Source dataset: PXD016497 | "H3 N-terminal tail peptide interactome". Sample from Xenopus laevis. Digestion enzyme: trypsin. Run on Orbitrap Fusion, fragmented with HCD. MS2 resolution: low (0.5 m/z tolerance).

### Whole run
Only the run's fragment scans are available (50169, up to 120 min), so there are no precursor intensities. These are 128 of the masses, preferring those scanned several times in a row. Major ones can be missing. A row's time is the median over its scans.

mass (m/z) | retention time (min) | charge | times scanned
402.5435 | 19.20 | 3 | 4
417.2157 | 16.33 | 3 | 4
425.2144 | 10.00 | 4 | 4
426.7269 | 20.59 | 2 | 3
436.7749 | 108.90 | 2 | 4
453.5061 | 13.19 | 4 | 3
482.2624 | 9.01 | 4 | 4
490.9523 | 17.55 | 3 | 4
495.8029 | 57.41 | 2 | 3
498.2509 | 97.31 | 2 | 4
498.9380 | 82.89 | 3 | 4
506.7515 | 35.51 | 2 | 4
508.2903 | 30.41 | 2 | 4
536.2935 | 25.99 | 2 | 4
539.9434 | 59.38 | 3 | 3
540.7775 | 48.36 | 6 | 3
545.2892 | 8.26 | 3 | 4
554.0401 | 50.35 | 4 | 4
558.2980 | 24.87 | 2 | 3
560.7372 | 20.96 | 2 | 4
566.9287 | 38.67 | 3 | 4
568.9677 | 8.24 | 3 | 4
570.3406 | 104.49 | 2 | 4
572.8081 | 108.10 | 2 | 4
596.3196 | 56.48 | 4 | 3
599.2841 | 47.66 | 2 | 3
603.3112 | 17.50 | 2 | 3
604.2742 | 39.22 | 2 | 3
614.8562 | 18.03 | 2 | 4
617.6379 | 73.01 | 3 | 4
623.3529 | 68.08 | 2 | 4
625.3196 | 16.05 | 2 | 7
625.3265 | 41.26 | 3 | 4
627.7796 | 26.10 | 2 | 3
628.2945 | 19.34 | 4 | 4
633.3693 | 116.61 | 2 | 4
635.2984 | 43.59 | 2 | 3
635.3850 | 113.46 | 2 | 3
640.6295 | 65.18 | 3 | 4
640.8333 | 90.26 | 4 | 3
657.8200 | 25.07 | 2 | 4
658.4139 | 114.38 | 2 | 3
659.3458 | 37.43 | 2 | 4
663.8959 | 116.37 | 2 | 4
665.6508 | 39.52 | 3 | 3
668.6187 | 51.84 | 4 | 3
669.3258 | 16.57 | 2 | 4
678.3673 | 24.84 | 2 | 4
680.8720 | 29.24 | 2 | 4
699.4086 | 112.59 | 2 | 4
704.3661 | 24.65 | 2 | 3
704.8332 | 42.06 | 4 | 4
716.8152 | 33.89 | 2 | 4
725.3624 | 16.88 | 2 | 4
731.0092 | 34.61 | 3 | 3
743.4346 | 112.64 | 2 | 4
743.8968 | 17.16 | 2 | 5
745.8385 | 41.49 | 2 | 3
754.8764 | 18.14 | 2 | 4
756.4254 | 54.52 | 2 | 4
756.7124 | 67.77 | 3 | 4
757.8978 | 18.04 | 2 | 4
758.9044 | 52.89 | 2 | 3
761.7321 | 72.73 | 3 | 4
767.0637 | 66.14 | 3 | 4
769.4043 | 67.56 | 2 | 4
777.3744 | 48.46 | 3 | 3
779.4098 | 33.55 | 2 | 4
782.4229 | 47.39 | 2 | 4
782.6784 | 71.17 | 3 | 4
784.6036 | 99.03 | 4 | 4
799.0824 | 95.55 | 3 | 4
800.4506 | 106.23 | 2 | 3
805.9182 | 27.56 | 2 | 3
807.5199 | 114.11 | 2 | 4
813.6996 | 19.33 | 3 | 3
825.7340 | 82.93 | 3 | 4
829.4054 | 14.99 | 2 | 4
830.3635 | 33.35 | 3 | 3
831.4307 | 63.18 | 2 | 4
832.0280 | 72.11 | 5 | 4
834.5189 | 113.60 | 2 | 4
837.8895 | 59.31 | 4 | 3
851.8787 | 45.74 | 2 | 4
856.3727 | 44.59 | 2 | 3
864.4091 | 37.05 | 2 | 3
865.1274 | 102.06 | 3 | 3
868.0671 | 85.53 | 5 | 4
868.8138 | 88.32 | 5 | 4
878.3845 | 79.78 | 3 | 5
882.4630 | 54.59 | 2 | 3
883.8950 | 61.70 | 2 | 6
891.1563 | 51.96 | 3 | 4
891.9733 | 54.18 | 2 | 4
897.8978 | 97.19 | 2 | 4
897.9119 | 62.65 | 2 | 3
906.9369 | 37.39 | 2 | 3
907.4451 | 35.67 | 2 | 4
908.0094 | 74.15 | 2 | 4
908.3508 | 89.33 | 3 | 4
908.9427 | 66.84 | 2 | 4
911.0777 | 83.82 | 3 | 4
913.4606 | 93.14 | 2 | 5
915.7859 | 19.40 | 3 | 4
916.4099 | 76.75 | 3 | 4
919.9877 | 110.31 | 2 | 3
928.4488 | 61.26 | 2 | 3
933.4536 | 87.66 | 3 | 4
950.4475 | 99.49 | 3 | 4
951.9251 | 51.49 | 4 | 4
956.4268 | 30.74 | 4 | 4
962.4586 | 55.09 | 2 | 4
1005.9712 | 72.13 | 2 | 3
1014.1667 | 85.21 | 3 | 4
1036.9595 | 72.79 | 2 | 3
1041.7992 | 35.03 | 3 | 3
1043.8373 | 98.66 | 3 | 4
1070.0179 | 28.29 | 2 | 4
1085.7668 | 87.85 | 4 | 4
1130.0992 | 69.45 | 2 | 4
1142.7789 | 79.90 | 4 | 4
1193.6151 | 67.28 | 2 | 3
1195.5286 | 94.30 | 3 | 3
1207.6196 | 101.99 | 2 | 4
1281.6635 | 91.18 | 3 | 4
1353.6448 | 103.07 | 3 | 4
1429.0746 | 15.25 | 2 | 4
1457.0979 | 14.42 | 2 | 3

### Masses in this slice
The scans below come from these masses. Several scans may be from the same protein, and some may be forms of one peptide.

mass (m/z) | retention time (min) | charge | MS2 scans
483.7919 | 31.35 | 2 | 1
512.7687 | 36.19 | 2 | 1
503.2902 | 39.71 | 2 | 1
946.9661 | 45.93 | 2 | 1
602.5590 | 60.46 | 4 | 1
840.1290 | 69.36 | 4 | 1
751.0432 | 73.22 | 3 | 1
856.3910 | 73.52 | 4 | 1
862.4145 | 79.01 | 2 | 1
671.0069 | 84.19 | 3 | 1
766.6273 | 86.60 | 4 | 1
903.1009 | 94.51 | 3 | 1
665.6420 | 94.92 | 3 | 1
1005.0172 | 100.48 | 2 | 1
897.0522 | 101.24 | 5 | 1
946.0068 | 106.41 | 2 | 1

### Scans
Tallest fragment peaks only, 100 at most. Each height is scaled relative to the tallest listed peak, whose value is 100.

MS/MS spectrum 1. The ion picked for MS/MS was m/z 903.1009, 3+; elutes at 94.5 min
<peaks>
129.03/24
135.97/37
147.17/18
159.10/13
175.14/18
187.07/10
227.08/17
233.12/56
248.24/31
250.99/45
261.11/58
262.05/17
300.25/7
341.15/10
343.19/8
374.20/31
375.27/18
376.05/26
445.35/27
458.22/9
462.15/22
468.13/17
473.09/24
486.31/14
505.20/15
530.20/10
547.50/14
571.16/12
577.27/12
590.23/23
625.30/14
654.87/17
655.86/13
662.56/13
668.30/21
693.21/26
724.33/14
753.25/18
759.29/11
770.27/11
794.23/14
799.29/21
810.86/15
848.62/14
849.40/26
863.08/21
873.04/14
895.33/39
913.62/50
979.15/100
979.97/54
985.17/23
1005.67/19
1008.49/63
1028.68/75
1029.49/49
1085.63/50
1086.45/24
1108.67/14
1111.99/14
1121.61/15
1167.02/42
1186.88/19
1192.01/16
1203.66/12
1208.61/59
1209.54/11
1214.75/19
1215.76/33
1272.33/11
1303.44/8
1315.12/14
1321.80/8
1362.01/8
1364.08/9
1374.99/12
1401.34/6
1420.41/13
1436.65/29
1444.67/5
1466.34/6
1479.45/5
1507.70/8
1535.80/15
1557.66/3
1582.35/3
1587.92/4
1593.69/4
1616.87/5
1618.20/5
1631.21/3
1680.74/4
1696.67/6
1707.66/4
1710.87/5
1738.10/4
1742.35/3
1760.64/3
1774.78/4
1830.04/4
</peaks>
Proposed peptides:
1. DYPYLVMEGTDDGRLLEYDTLTK (near certain)
From: Adipocyte plasma membrane-associated protein (apmap.L, A0A1L8G7U4)
Marked peaks:
ion	m/z
y1-H2O+	129.03
immonium Y	135.97
y1+	147.17
y2+	248.24
a2+	250.99
b2-H2O+	261.11
y3-H2O+	343.19
b3+	376.05
y4-NH3+	445.35
y4+	462.15
y14+++	547.50
y5+	577.27
y11++	654.87
y13++	770.27
y15++	849.40
y16++	913.62
y17++	979.15
y18++	1028.68
y20++	1167.02
b22-H2O++	1272.33
y15+	1696.67
b15-H2O+	1707.66

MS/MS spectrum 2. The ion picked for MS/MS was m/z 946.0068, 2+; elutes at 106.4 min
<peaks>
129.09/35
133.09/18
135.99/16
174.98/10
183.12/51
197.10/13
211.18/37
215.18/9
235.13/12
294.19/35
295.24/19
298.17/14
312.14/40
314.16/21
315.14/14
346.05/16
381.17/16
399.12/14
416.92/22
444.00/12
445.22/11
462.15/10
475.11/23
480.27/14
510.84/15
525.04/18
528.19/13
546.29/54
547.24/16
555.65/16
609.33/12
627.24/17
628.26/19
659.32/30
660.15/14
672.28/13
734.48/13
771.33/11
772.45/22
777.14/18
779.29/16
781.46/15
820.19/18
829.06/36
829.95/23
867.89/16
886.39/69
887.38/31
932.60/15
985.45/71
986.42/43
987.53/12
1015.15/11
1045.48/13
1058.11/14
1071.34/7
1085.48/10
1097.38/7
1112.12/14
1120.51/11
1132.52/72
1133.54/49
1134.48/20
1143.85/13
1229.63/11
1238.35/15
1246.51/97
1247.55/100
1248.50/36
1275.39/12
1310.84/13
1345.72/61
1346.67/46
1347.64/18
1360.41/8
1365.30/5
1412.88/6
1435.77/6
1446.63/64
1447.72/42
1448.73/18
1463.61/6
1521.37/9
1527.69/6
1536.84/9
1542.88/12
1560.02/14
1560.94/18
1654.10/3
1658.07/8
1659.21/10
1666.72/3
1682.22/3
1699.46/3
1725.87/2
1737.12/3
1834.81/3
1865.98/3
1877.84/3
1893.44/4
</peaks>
Proposed peptides:
1. FSPLTVNFVNLLAENGR (near certain)
From: ATP synthase peripheral stalk subunit OSCP, mitochondrial (LOC414601, Q6NTS9)
Marked peaks:
ion	m/z
y1+	174.98
b2+	235.13
b3-H2O+	314.16
y3+	346.05
y8++	444.00
y4+	475.11
b5-H2O+ or y5-H2O+	528.19
y5+ or b5+	546.29
b6-H2O+	627.24
y6+	659.32
y6+ iso1	660.15
y7+	772.45
y15++	829.06
y8+	886.39
y8+ iso1	887.38
y9+	985.45
y9+ iso1	986.42
y10+	1132.52
y10+ iso1	1133.54
y11-NH3+	1229.63
y11+	1246.51
y12+ or b12+	1345.72
y13+	1446.63
y13+ iso1	1447.72
b14-H2O+	1527.69
y14+	1560.02
y16-H2O+	1725.87

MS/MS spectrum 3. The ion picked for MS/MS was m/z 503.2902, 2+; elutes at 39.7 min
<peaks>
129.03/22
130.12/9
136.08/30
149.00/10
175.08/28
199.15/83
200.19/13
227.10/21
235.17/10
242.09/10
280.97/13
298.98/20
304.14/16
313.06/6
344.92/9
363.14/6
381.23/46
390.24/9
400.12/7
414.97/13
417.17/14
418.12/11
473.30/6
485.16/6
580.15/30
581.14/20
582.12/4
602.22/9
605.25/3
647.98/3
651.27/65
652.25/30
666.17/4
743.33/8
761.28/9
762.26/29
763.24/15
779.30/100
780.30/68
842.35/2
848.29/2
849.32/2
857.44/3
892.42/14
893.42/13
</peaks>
Proposed peptides:
1. LLQAYLER (near certain)
From: Exportin-2 (cse1l, Q6GMY9)
Marked peaks:
ion	m/z
immonium Y	136.08
y1+	175.08
a2+	199.15
b2+	227.10
y2+	304.14
y6-H2O++	381.23
y6++	390.24
y3-NH3+	400.12
y3+	417.17
y4+	580.15
y5+	651.27
y5+ iso1	652.25
y6-H2O+	761.28
y6+	779.30
y7+	892.42

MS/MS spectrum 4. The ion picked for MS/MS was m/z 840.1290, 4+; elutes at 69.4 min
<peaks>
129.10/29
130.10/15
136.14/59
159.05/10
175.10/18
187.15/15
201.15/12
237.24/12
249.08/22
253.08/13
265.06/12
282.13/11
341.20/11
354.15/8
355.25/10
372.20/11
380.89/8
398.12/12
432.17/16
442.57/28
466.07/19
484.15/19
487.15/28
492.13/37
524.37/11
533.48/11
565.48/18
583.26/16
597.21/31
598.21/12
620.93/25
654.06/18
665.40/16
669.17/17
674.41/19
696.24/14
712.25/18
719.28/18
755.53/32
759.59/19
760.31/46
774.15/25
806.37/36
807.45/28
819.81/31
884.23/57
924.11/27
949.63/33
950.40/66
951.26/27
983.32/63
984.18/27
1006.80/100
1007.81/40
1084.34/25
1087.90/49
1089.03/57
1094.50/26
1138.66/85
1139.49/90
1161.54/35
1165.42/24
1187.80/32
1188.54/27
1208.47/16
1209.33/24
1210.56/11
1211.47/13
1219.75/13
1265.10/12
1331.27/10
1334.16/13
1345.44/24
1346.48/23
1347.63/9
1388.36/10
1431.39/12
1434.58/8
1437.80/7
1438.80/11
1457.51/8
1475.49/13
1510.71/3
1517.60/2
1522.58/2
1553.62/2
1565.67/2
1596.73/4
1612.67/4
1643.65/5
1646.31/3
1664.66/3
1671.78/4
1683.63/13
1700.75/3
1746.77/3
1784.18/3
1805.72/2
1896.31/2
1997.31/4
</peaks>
Proposed peptides:
1. SFHDPNGEVVTYISEAHEHDGYLYMGSFR (near certain)
From: Adipocyte plasma membrane-associated protein (apmap.L, A0A1L8G7U4)
Marked peaks:
ion	m/z
immonium Y	136.14
y1+	175.10
b3-H2O+	354.15
b3+	372.20
y6++	380.89
b8++	442.57
y4+	466.07
b4+	487.15
b9++	492.13
y5+	597.21
y5+ iso1	598.21
b20+++	755.53
y19+++	759.59
y6+	760.31
b14++	774.15
y13++	806.37
b8+	884.23
y16++	950.40
b9+	983.32
b9+ iso1	984.18
b18++ or y17++	1006.80
y18++	1087.90
y19++	1138.66
b21++	1161.54
b11-H2O+	1165.42
y20++	1187.80
y10+	1208.47
y11+	1345.44
b25-H2O++	1437.80
y12-NH3+	1457.51
b26++	1475.49
y14-H2O+	1664.66
b16+	1746.77

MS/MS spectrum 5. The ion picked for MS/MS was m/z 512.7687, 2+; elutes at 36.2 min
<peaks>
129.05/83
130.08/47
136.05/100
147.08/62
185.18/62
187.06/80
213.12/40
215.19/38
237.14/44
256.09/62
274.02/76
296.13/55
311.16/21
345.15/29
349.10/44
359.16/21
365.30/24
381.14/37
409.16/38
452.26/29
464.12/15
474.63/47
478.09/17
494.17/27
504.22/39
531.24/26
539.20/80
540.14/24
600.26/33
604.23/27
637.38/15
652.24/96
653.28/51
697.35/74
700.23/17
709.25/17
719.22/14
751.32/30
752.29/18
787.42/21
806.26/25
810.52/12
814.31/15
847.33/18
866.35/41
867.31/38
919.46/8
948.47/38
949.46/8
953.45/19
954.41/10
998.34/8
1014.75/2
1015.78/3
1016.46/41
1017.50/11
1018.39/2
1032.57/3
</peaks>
Proposed peptides:
1. ASDVISSFAK (near certain)
From: ATP synthase peripheral stalk subunit OSCP, mitochondrial (LOC414601, Q6NTS9)
Marked peaks:
ion	m/z
y1-H2O+	129.05
y1+	147.08
b3-H2O+	256.09
b3+	274.02
a4+	345.15
y3+	365.30
y4+	452.26
y5+	539.20
y5+ iso1	540.14
y6+	652.24
y6+ iso1	653.28
y7+	751.32
y7+ iso1	752.29
y8+	866.35
y9+	953.45
y9+ iso1	954.41

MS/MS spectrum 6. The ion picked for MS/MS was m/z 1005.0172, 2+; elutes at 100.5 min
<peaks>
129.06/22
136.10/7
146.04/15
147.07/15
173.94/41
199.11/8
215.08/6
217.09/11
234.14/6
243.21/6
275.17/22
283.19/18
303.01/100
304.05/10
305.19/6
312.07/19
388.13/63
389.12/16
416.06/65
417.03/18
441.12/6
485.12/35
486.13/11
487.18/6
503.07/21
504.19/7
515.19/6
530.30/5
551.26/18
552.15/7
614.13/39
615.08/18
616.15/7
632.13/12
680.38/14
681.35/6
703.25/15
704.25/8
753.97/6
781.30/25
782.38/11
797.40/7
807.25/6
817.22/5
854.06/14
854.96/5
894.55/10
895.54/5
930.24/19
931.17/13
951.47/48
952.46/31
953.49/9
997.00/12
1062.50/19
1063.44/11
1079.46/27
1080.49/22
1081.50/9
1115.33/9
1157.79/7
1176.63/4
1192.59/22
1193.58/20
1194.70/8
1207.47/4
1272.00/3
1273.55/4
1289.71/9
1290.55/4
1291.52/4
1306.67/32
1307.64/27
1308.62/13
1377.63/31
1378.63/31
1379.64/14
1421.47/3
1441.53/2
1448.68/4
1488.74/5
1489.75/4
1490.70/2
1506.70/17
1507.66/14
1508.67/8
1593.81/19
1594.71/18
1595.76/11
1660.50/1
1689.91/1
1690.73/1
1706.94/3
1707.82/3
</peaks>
Proposed peptides:
1. (+42.01)-MELSEANLQGLTEYLKK (near certain)
From: a variant or close relative of Exportin-2 (cse1l, Q6GMY9)
Marked peaks:
ion	m/z
y1-H2O+	129.06
immonium Y	136.10
a1+	146.04
y1+	147.07
b1+	173.94
y2+	275.17
b2+	303.01
y3+	388.13
y3+ iso1	389.12
b3+	416.06
b3+ iso1	417.03
b4-H2O+	485.12
b4-H2O+ iso1	486.13
b4+	503.07
b4+ iso1	504.19
y4+	551.26
y4+ iso1	552.15
b5-H2O+	614.13
b5-H2O+ iso1	615.08
b5+	632.13
y5+ or y12-H2O++	680.38
b6+	703.25
b6+ iso1	704.25
y13++	753.97
y6+	781.30
y6+ iso1	782.38
y14++	797.40
b7+	817.22
y15++	854.06
y7+	894.55
y7+ iso1	895.54
b8+	930.24
b8+ iso1	931.17
y8+	951.47
y8+ iso1	952.46
y9-NH3+	1062.50
y9-NH3+ iso1	1063.44
y9+	1079.46
y9+ iso1	1080.49
b10+	1115.33
y10+	1192.59
y10+ iso1	1193.58
y11+	1306.67
y11+ iso1	1307.64
y12+	1377.63
y12+ iso1	1378.63
b13-NH3+	1441.53
y13-H2O+	1488.74
y13+	1506.70
y13+ iso1	1507.66
y14+	1593.81
y14+ iso1	1594.71
y15-NH3+	1689.91
y15-NH3+ iso1	1690.73
y15+	1706.94
y15+ iso1	1707.82

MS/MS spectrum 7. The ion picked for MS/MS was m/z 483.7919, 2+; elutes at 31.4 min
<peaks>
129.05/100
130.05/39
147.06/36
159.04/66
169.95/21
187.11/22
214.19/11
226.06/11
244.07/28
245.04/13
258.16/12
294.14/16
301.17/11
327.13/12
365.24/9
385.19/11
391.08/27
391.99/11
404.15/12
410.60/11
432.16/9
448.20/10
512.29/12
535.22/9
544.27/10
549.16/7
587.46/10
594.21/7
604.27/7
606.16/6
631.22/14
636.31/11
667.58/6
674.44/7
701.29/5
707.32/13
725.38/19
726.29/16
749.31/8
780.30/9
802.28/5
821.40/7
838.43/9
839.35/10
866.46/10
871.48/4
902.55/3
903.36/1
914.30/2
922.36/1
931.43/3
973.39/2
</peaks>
Proposed peptides:
1. KIGGVFAFK (very likely)
From: Sterol carrier protein 2-like (LOC108715604, A0A8J1KJD2)
Marked peaks:
ion	m/z
y1-H2O+	129.05
y1+	147.06
a2+	214.19
y2+	294.14
y3+	365.24
y4+	512.29
y5-NH3+	594.21
y7+	725.38
b8-H2O+	802.28
y8-NH3+	821.40
y8+	838.43

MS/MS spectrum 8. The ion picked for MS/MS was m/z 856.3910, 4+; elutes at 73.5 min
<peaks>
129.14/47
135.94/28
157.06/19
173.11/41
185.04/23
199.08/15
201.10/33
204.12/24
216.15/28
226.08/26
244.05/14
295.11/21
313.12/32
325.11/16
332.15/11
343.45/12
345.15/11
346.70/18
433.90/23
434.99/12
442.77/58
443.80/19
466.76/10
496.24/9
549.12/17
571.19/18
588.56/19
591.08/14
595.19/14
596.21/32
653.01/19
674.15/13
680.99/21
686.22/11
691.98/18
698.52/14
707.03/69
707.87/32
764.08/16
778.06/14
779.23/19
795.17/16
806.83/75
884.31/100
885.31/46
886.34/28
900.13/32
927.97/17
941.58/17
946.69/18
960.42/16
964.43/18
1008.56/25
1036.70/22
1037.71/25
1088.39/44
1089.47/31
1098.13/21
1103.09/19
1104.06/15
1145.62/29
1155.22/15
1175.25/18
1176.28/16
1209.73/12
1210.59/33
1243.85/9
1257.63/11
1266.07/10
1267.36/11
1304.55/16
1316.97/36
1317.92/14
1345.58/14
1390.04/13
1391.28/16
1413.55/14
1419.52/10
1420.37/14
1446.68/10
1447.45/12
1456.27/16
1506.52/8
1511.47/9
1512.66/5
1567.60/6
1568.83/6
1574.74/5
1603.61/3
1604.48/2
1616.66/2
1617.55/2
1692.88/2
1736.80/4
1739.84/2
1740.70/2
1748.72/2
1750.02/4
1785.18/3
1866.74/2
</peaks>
Proposed peptides:
1. ISPSQMFTLETDKYSQFDESGFPTHDTEGK (near certain)
From: Cysteine--tRNA ligase, cytoplasmic (cars1, Q7ZWR2)
Marked peaks:
ion	m/z
y1-H2O+	129.14
immonium Y	135.94
a2+	173.11
b2+	201.10
y2+	204.12
y8++	442.77
b5-NH3+	496.24
y5+	549.12
y12++	653.01
y6+	686.22
y18+++	691.98
y21+++	806.83
y8+	884.31
y8+ iso1	885.31
y10+	1088.39
y10+ iso1	1089.47
y11+	1175.25
y11+ iso1	1176.28
y21++	1209.73
y22++	1266.07
y12+	1304.55
y23++	1316.97
y24++	1390.04
y13+	1419.52
y25-H2O++	1446.68

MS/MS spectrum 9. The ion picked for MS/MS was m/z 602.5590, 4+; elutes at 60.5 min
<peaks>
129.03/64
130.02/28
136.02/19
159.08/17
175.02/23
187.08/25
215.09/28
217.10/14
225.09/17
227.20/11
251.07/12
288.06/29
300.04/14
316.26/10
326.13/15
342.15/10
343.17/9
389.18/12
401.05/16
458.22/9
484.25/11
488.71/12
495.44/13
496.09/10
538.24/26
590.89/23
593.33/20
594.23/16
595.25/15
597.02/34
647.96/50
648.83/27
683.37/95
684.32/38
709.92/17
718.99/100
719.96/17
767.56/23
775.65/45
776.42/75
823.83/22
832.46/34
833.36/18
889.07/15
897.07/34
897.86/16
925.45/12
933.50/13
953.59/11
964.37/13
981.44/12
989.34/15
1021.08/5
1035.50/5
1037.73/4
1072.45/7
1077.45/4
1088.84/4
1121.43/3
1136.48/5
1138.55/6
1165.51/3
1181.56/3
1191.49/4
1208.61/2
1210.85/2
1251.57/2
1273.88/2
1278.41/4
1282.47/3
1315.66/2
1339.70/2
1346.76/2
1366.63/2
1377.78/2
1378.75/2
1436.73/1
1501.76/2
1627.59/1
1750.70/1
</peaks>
Proposed peptides:
1. LTTDAIELNAANYTVWHYRR (near certain)
From: Protein farnesyltransferase/geranylgeranyltransferase type-1 subunit alpha (fnta.S, A9ULW7)
Marked peaks:
ion	m/z
immonium Y	136.02
immonium W	159.08
y1+	175.02
a2+	187.08
b2+	215.09
a3+	288.06
b3+	316.26
b5-H2O+	484.25
y8++	590.89
y9++	647.96
y10++	683.37
y11-H2O++	709.92
y11++	718.99
y12++	775.65
y13++	832.46
b16++	889.07
y14++	897.07
y15++ or b9-H2O+	953.59
y16++	989.34
y17-H2O++	1037.73
y19-H2O++	1138.55
y11+	1436.73

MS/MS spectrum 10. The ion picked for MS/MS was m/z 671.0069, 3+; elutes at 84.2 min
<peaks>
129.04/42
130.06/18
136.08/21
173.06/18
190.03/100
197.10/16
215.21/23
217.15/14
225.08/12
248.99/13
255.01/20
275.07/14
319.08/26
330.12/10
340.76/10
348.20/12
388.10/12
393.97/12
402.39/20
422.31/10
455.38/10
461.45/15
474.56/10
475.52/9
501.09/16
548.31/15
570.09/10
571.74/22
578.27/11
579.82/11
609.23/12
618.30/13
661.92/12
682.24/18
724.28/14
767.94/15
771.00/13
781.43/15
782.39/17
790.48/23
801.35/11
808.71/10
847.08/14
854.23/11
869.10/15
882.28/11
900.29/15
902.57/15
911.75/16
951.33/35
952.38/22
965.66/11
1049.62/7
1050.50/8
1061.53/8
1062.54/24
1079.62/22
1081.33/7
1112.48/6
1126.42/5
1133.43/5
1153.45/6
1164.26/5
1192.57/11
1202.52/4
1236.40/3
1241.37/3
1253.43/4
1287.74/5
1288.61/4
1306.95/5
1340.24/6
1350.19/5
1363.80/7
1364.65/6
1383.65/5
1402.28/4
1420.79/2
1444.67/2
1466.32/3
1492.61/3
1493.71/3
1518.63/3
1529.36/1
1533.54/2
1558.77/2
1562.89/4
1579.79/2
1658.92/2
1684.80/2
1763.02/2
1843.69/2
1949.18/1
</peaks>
Proposed peptides:
1. (+42.01)-M(+15.99)ELSEGNLQGLTEYLKK (near certain)
From: Exportin-2 (cse1l, Q6GMY9)
Marked peaks:
ion	m/z
y1-H2O+	129.04
immonium Y	136.08
b1+	190.03
y2+	275.07
b2+	319.08
y5++	340.76
y12+++	455.38
b4-H2O+	501.09
y12++	682.24
y6+	781.43
y14++	790.48
b7-H2O+	801.35
y15++	847.08
b15++	869.10
y16-H2O++	902.57
y16++	911.75
y8+	951.33
y8+ iso1	952.38
y9-H2O+	1061.53
y9-NH3+	1062.54
y9+	1079.62
y10+	1192.57
y12+	1363.80
y12+ iso1	1364.65
y14+	1579.79

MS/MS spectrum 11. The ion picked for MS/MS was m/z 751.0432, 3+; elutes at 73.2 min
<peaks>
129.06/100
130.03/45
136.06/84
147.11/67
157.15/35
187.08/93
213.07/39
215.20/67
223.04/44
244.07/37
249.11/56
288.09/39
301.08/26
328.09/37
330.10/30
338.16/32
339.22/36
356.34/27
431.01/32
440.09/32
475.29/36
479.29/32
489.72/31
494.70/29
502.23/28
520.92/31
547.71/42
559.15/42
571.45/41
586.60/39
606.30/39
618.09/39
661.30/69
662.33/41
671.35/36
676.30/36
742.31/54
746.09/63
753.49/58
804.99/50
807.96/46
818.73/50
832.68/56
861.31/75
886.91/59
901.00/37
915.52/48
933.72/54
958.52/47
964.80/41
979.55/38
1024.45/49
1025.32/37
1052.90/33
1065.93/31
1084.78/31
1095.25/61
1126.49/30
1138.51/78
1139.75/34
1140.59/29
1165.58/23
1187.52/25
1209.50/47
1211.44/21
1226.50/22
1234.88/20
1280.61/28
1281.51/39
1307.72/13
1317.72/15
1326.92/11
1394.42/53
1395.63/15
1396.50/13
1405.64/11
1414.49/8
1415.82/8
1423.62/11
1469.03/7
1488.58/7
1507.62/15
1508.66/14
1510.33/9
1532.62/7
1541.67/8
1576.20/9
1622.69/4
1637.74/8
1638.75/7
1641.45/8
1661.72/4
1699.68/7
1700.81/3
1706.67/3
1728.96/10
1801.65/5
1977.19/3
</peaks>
Against scan 9, the neutral mass is about 156.10 Da lighter. Recurring here: scan 9's b2+. Moved by the same mass, divided by the ion's charge: scan 9's y11+ to 1280.61 (y10+ here), y14++ to 818.73 (y13++ here).
Proposed peptides:
1. LTTDAIELNAANYTVWHYR (near certain)
From: Protein farnesyltransferase/geranylgeranyltransferase type-1 subunit alpha (fnta.S, A9ULW7)
Marked peaks:
ion	m/z
immonium Y	136.06
y1-H2O+	157.15
a2+	187.08
b2+	215.20
a3+	288.09
y2+	338.16
y3+	475.29
b5+	502.23
y4+	661.30
y5-H2O+	742.31
y13++	818.73
y6+	861.31
y7+	1024.45
y7+ iso1	1025.32
y8+	1138.51
y9+	1209.50
y10+	1280.61
y12+	1507.62
y12+ iso1	1508.66

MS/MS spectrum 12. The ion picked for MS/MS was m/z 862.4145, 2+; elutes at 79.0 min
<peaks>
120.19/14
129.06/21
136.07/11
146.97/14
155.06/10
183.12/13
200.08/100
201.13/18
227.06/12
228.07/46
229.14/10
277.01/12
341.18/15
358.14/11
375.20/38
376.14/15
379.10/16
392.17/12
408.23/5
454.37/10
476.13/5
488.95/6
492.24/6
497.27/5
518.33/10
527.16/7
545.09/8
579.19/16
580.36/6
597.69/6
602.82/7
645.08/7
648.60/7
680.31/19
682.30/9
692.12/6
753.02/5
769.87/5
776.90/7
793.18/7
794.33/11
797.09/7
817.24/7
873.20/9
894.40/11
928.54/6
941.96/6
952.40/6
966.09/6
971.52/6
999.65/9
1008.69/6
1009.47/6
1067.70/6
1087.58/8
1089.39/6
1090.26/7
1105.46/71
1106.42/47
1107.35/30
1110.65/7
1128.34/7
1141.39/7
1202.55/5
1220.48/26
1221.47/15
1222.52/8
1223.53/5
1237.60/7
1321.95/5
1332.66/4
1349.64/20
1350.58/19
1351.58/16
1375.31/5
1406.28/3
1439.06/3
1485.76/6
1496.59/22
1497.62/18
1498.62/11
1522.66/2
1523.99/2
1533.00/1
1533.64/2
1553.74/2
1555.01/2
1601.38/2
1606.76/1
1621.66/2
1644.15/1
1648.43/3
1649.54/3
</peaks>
Proposed peptides:
1. NLFEDPNTLTSICEK (near certain)
From: a variant or close relative of Exportin-2 (cse1l, Q6GMY9)
Marked peaks:
ion	m/z
immonium F	120.19
y1-H2O+	129.06
y1+	146.97
a2+	200.08
b2+	228.07
b3-NH3+	358.14
b3+	375.20
y3+	379.10
a4+	476.13
y4+	492.24
y5+	579.19
y5+ iso1	580.36
y6+	680.31
y8+	894.40
y10+	1105.46
y10+ iso1	1106.42
y11-H2O+	1202.55
y11+	1220.48
y11+ iso1	1221.47
y12+	1349.64
y12+ iso1	1350.58
y13+	1496.59
y13+ iso1	1497.62

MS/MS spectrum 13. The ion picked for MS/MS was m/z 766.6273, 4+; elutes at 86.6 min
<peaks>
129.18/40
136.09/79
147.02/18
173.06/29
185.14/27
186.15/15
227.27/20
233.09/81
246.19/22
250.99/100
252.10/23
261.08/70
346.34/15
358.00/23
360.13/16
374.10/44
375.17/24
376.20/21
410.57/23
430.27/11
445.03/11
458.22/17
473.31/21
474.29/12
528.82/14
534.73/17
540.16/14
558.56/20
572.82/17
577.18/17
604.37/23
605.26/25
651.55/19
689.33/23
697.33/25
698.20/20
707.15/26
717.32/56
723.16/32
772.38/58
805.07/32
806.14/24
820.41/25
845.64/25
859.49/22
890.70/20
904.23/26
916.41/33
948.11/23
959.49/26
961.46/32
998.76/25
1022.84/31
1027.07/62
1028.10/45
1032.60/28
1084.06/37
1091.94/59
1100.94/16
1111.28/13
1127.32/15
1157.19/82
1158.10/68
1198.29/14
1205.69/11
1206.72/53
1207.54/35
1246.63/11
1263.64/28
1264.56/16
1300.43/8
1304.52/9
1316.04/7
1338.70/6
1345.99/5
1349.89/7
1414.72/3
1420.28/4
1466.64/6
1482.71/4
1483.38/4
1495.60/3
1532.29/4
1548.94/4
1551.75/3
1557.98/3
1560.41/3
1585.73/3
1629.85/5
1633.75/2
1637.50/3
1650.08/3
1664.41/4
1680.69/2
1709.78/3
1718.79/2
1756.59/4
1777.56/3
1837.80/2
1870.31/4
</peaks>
Against scan 1, the neutral mass is about 356.20 Da heavier. The peaks in common include that scan's y1+. Shifted by that mass, divided by the ion's charge: that scan's y2+ to 604.37 (y5+ here), y13++ to 948.11 (y16++ here), y15++ to 1027.07 (y18++ here), y16++ to 1091.94 (y19++ here), y17++ to 1157.19 (y20++ here).
Proposed peptides:
1. DYPYLVMEGTDDGRLLEYDTLTKEVK (near certain)
From: Adipocyte plasma membrane-associated protein (apmap.L, A0A1L8G7U4)
Marked peaks:
ion	m/z
y1-H2O+	129.18
immonium Y	136.09
y1+	147.02
y2+	246.19
a2+	250.99
b2-H2O+	261.08
b3-H2O+ or y3-NH3+	358.00
y5+	604.37
y6+	717.32
y15++	890.70
y16++	948.11
y17++	998.76
y18++	1027.07
y19++	1091.94
y20++	1157.19
y21++	1206.72
y22++	1263.64
y11+	1338.70

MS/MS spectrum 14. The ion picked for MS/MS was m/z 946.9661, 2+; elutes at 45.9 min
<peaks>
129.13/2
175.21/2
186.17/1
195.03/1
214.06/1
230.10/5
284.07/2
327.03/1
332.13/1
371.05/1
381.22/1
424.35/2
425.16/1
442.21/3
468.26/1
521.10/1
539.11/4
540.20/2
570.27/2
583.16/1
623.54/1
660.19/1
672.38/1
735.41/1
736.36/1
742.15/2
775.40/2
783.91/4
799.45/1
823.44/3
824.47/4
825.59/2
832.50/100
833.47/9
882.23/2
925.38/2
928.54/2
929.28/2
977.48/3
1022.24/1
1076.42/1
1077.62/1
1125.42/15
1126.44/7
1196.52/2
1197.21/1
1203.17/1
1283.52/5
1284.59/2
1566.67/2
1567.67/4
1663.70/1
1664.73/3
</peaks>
Proposed peptides:
1. TQPPWSAPNTNEQPGLR (near certain)
From: Cysteine--tRNA ligase, cytoplasmic (cars1, Q7ZWR2)
Marked peaks:
ion	m/z
b2+	230.10
y4+	442.21
y5+	570.27
y14++	783.91
y15-H2O++	823.44
y15++	832.50
y10+	1125.42
y10+ iso1	1126.44
y11+	1196.52
y12+	1283.52
y12+ iso1	1284.59
y14+	1566.67

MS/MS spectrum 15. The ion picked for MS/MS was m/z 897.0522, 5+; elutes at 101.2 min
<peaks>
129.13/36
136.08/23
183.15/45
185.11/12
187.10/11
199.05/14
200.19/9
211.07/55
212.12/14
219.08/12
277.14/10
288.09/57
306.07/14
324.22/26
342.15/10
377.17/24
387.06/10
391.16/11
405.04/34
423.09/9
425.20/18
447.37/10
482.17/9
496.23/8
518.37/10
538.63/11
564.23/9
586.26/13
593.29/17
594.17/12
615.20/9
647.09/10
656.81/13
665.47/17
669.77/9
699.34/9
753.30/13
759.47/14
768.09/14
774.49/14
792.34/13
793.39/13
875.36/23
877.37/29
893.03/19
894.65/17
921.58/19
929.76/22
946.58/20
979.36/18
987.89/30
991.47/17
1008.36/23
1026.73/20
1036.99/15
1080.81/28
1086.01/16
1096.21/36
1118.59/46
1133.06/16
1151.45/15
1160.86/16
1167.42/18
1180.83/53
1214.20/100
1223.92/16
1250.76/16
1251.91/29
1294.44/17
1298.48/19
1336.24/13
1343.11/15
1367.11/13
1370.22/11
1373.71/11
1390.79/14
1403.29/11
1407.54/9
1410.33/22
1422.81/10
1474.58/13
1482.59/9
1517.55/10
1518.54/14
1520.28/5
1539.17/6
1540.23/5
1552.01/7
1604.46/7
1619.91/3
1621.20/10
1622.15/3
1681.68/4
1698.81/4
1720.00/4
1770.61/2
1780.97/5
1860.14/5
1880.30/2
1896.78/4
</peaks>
Proposed peptides:
1. GTFVIPLLTSVLYDQTHFEKPHEFYPQHFLDSEGNFVK as its M+1 isotope (likely)
2. GTFVIPLLTSVLYDQTHFEKPHEFYPQ(+0.98)HFLDSEGNFVK (long shot)
Deamidation and a 13C precursor both add about 1 Da.
From: MGC68696 protein (cyp2j6l.L, Q6PAZ4)
Marked peaks (top candidate):
ion	m/z
y1-H2O+	129.13
immonium Y	136.08
b3-H2O+	288.09
b3+	306.07
b4+	405.04
b5+	518.37
y5+	564.23
b6+	615.20
y11++	647.09
y13++	759.47
y8-H2O+	877.37
y9-NH3+	991.47
y9+	1008.36
y18++	1096.21
y27+++	1118.59
y30+++	1214.20
y31+++	1251.91
y21++	1298.48
y22++	1367.11
b25++	1482.59
y13+	1517.55
y25++	1539.17
a15+	1619.91

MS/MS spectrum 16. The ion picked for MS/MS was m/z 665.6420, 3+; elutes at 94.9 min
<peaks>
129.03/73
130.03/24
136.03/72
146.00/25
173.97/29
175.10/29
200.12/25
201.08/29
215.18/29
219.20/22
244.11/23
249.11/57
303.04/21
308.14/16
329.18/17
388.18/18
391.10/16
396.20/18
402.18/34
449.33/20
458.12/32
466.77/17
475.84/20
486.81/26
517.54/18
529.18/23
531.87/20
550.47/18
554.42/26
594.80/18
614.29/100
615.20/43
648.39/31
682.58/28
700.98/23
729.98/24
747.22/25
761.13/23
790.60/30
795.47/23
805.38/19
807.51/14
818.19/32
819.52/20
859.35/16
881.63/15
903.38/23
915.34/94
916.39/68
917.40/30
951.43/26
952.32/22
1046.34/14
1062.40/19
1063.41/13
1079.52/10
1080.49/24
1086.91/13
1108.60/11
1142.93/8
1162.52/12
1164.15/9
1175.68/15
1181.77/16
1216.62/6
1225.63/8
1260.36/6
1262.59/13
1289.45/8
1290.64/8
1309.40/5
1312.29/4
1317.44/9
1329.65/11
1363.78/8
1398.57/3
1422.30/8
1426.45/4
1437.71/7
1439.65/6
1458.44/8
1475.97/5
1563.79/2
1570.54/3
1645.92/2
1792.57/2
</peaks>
Proposed peptides:
1. GGVDMFVENMPGFPDNIR (near certain)
From: Adipocyte plasma membrane-associated protein (apmap.L, A0A1L8G7U4)
Marked peaks:
ion	m/z
y1+	175.10
b4+	329.18
y3+	402.18
y8++	458.12
b10-H2O++	531.87
y5+	614.29
y5+ iso1	615.20
y7+	818.19
y8+	915.34
y8+ iso1	916.39
y9+	1046.34
b10-H2O+	1062.40
b10-H2O+ iso1	1063.41
b10+	1080.49
y11+	1289.45

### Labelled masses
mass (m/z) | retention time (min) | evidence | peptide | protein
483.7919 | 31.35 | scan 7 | KIGGVFAFK | Sterol carrier protein 2-like (A0A8J1KJD2)
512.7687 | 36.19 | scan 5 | ASDVISSFAK | ATP synthase peripheral stalk subunit OSCP, mitochondrial (Q6NTS9)
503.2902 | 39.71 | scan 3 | LLQAYLER | cse1l
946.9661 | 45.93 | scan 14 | TQPPWSAPNTNEQPGLR | cars1
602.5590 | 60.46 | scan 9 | LTTDAIELNAANYTVWHYRR | fnta.S
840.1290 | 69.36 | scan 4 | SFHDPNGEVVTYISEAHEHDGYLYMGSFR | apmap.L
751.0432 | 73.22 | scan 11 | LTTDAIELNAANYTVWHYR | fnta.S
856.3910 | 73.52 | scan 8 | ISPSQMFTLETDKYSQFDESGFPTHDTEGK | cars1
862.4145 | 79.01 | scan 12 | NLFEDPNTLTSICEK | a variant or close relative of cse1l
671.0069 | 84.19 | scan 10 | (+42.01)-M(+15.99)ELSEGNLQGLTEYLKK | cse1l
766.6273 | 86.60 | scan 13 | DYPYLVMEGTDDGRLLEYDTLTKEVK | apmap.L
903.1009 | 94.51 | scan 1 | DYPYLVMEGTDDGRLLEYDTLTK | apmap.L
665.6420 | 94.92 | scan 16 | GGVDMFVENMPGFPDNIR | apmap.L
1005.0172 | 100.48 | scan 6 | (+42.01)-MELSEANLQGLTEYLKK | a variant or close relative of cse1l
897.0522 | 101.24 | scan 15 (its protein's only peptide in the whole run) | GTFVIPLLTSVLYDQTHFEKPHEFYPQHFLDSEGNFVK as its M+1 isotope (uncertain) | cyp2j6l.L (rests on one peptide)
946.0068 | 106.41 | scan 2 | FSPLTVNFVNLLAENGR | ATP synthase peripheral stalk subunit OSCP, mitochondrial (Q6NTS9)

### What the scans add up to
- Scans 1, 4, 13 and 16: 4 peptides of Adipocyte plasma membrane-associated protein (apmap.L, A0A1L8G7U4). These scans cover residues 226-251, 293-310 and 377-405 of its 417 residues.
- Scans 2 and 5: 2 peptides of ATP synthase peripheral stalk subunit OSCP, mitochondrial (LOC414601, Q6NTS9). These scans cover residues 115-131 and 135-144 of its 227 residues.
- Scans 3, 6, 10 and 12: 4 peptides of Exportin-2 (cse1l, Q6GMY9) or of its close relatives.
- Scans 8 and 14: 2 peptides of Cysteine--tRNA ligase, cytoplasmic (cars1, Q7ZWR2). These scans cover residues 13-29 and 684-713 of its 747 residues.
- Scans 9 and 11: 2 peptides of Protein farnesyltransferase/geranylgeranyltransferase type-1 subunit alpha (fnta.S, A9ULW7). These scans cover residues 112-131 of its 379 residues.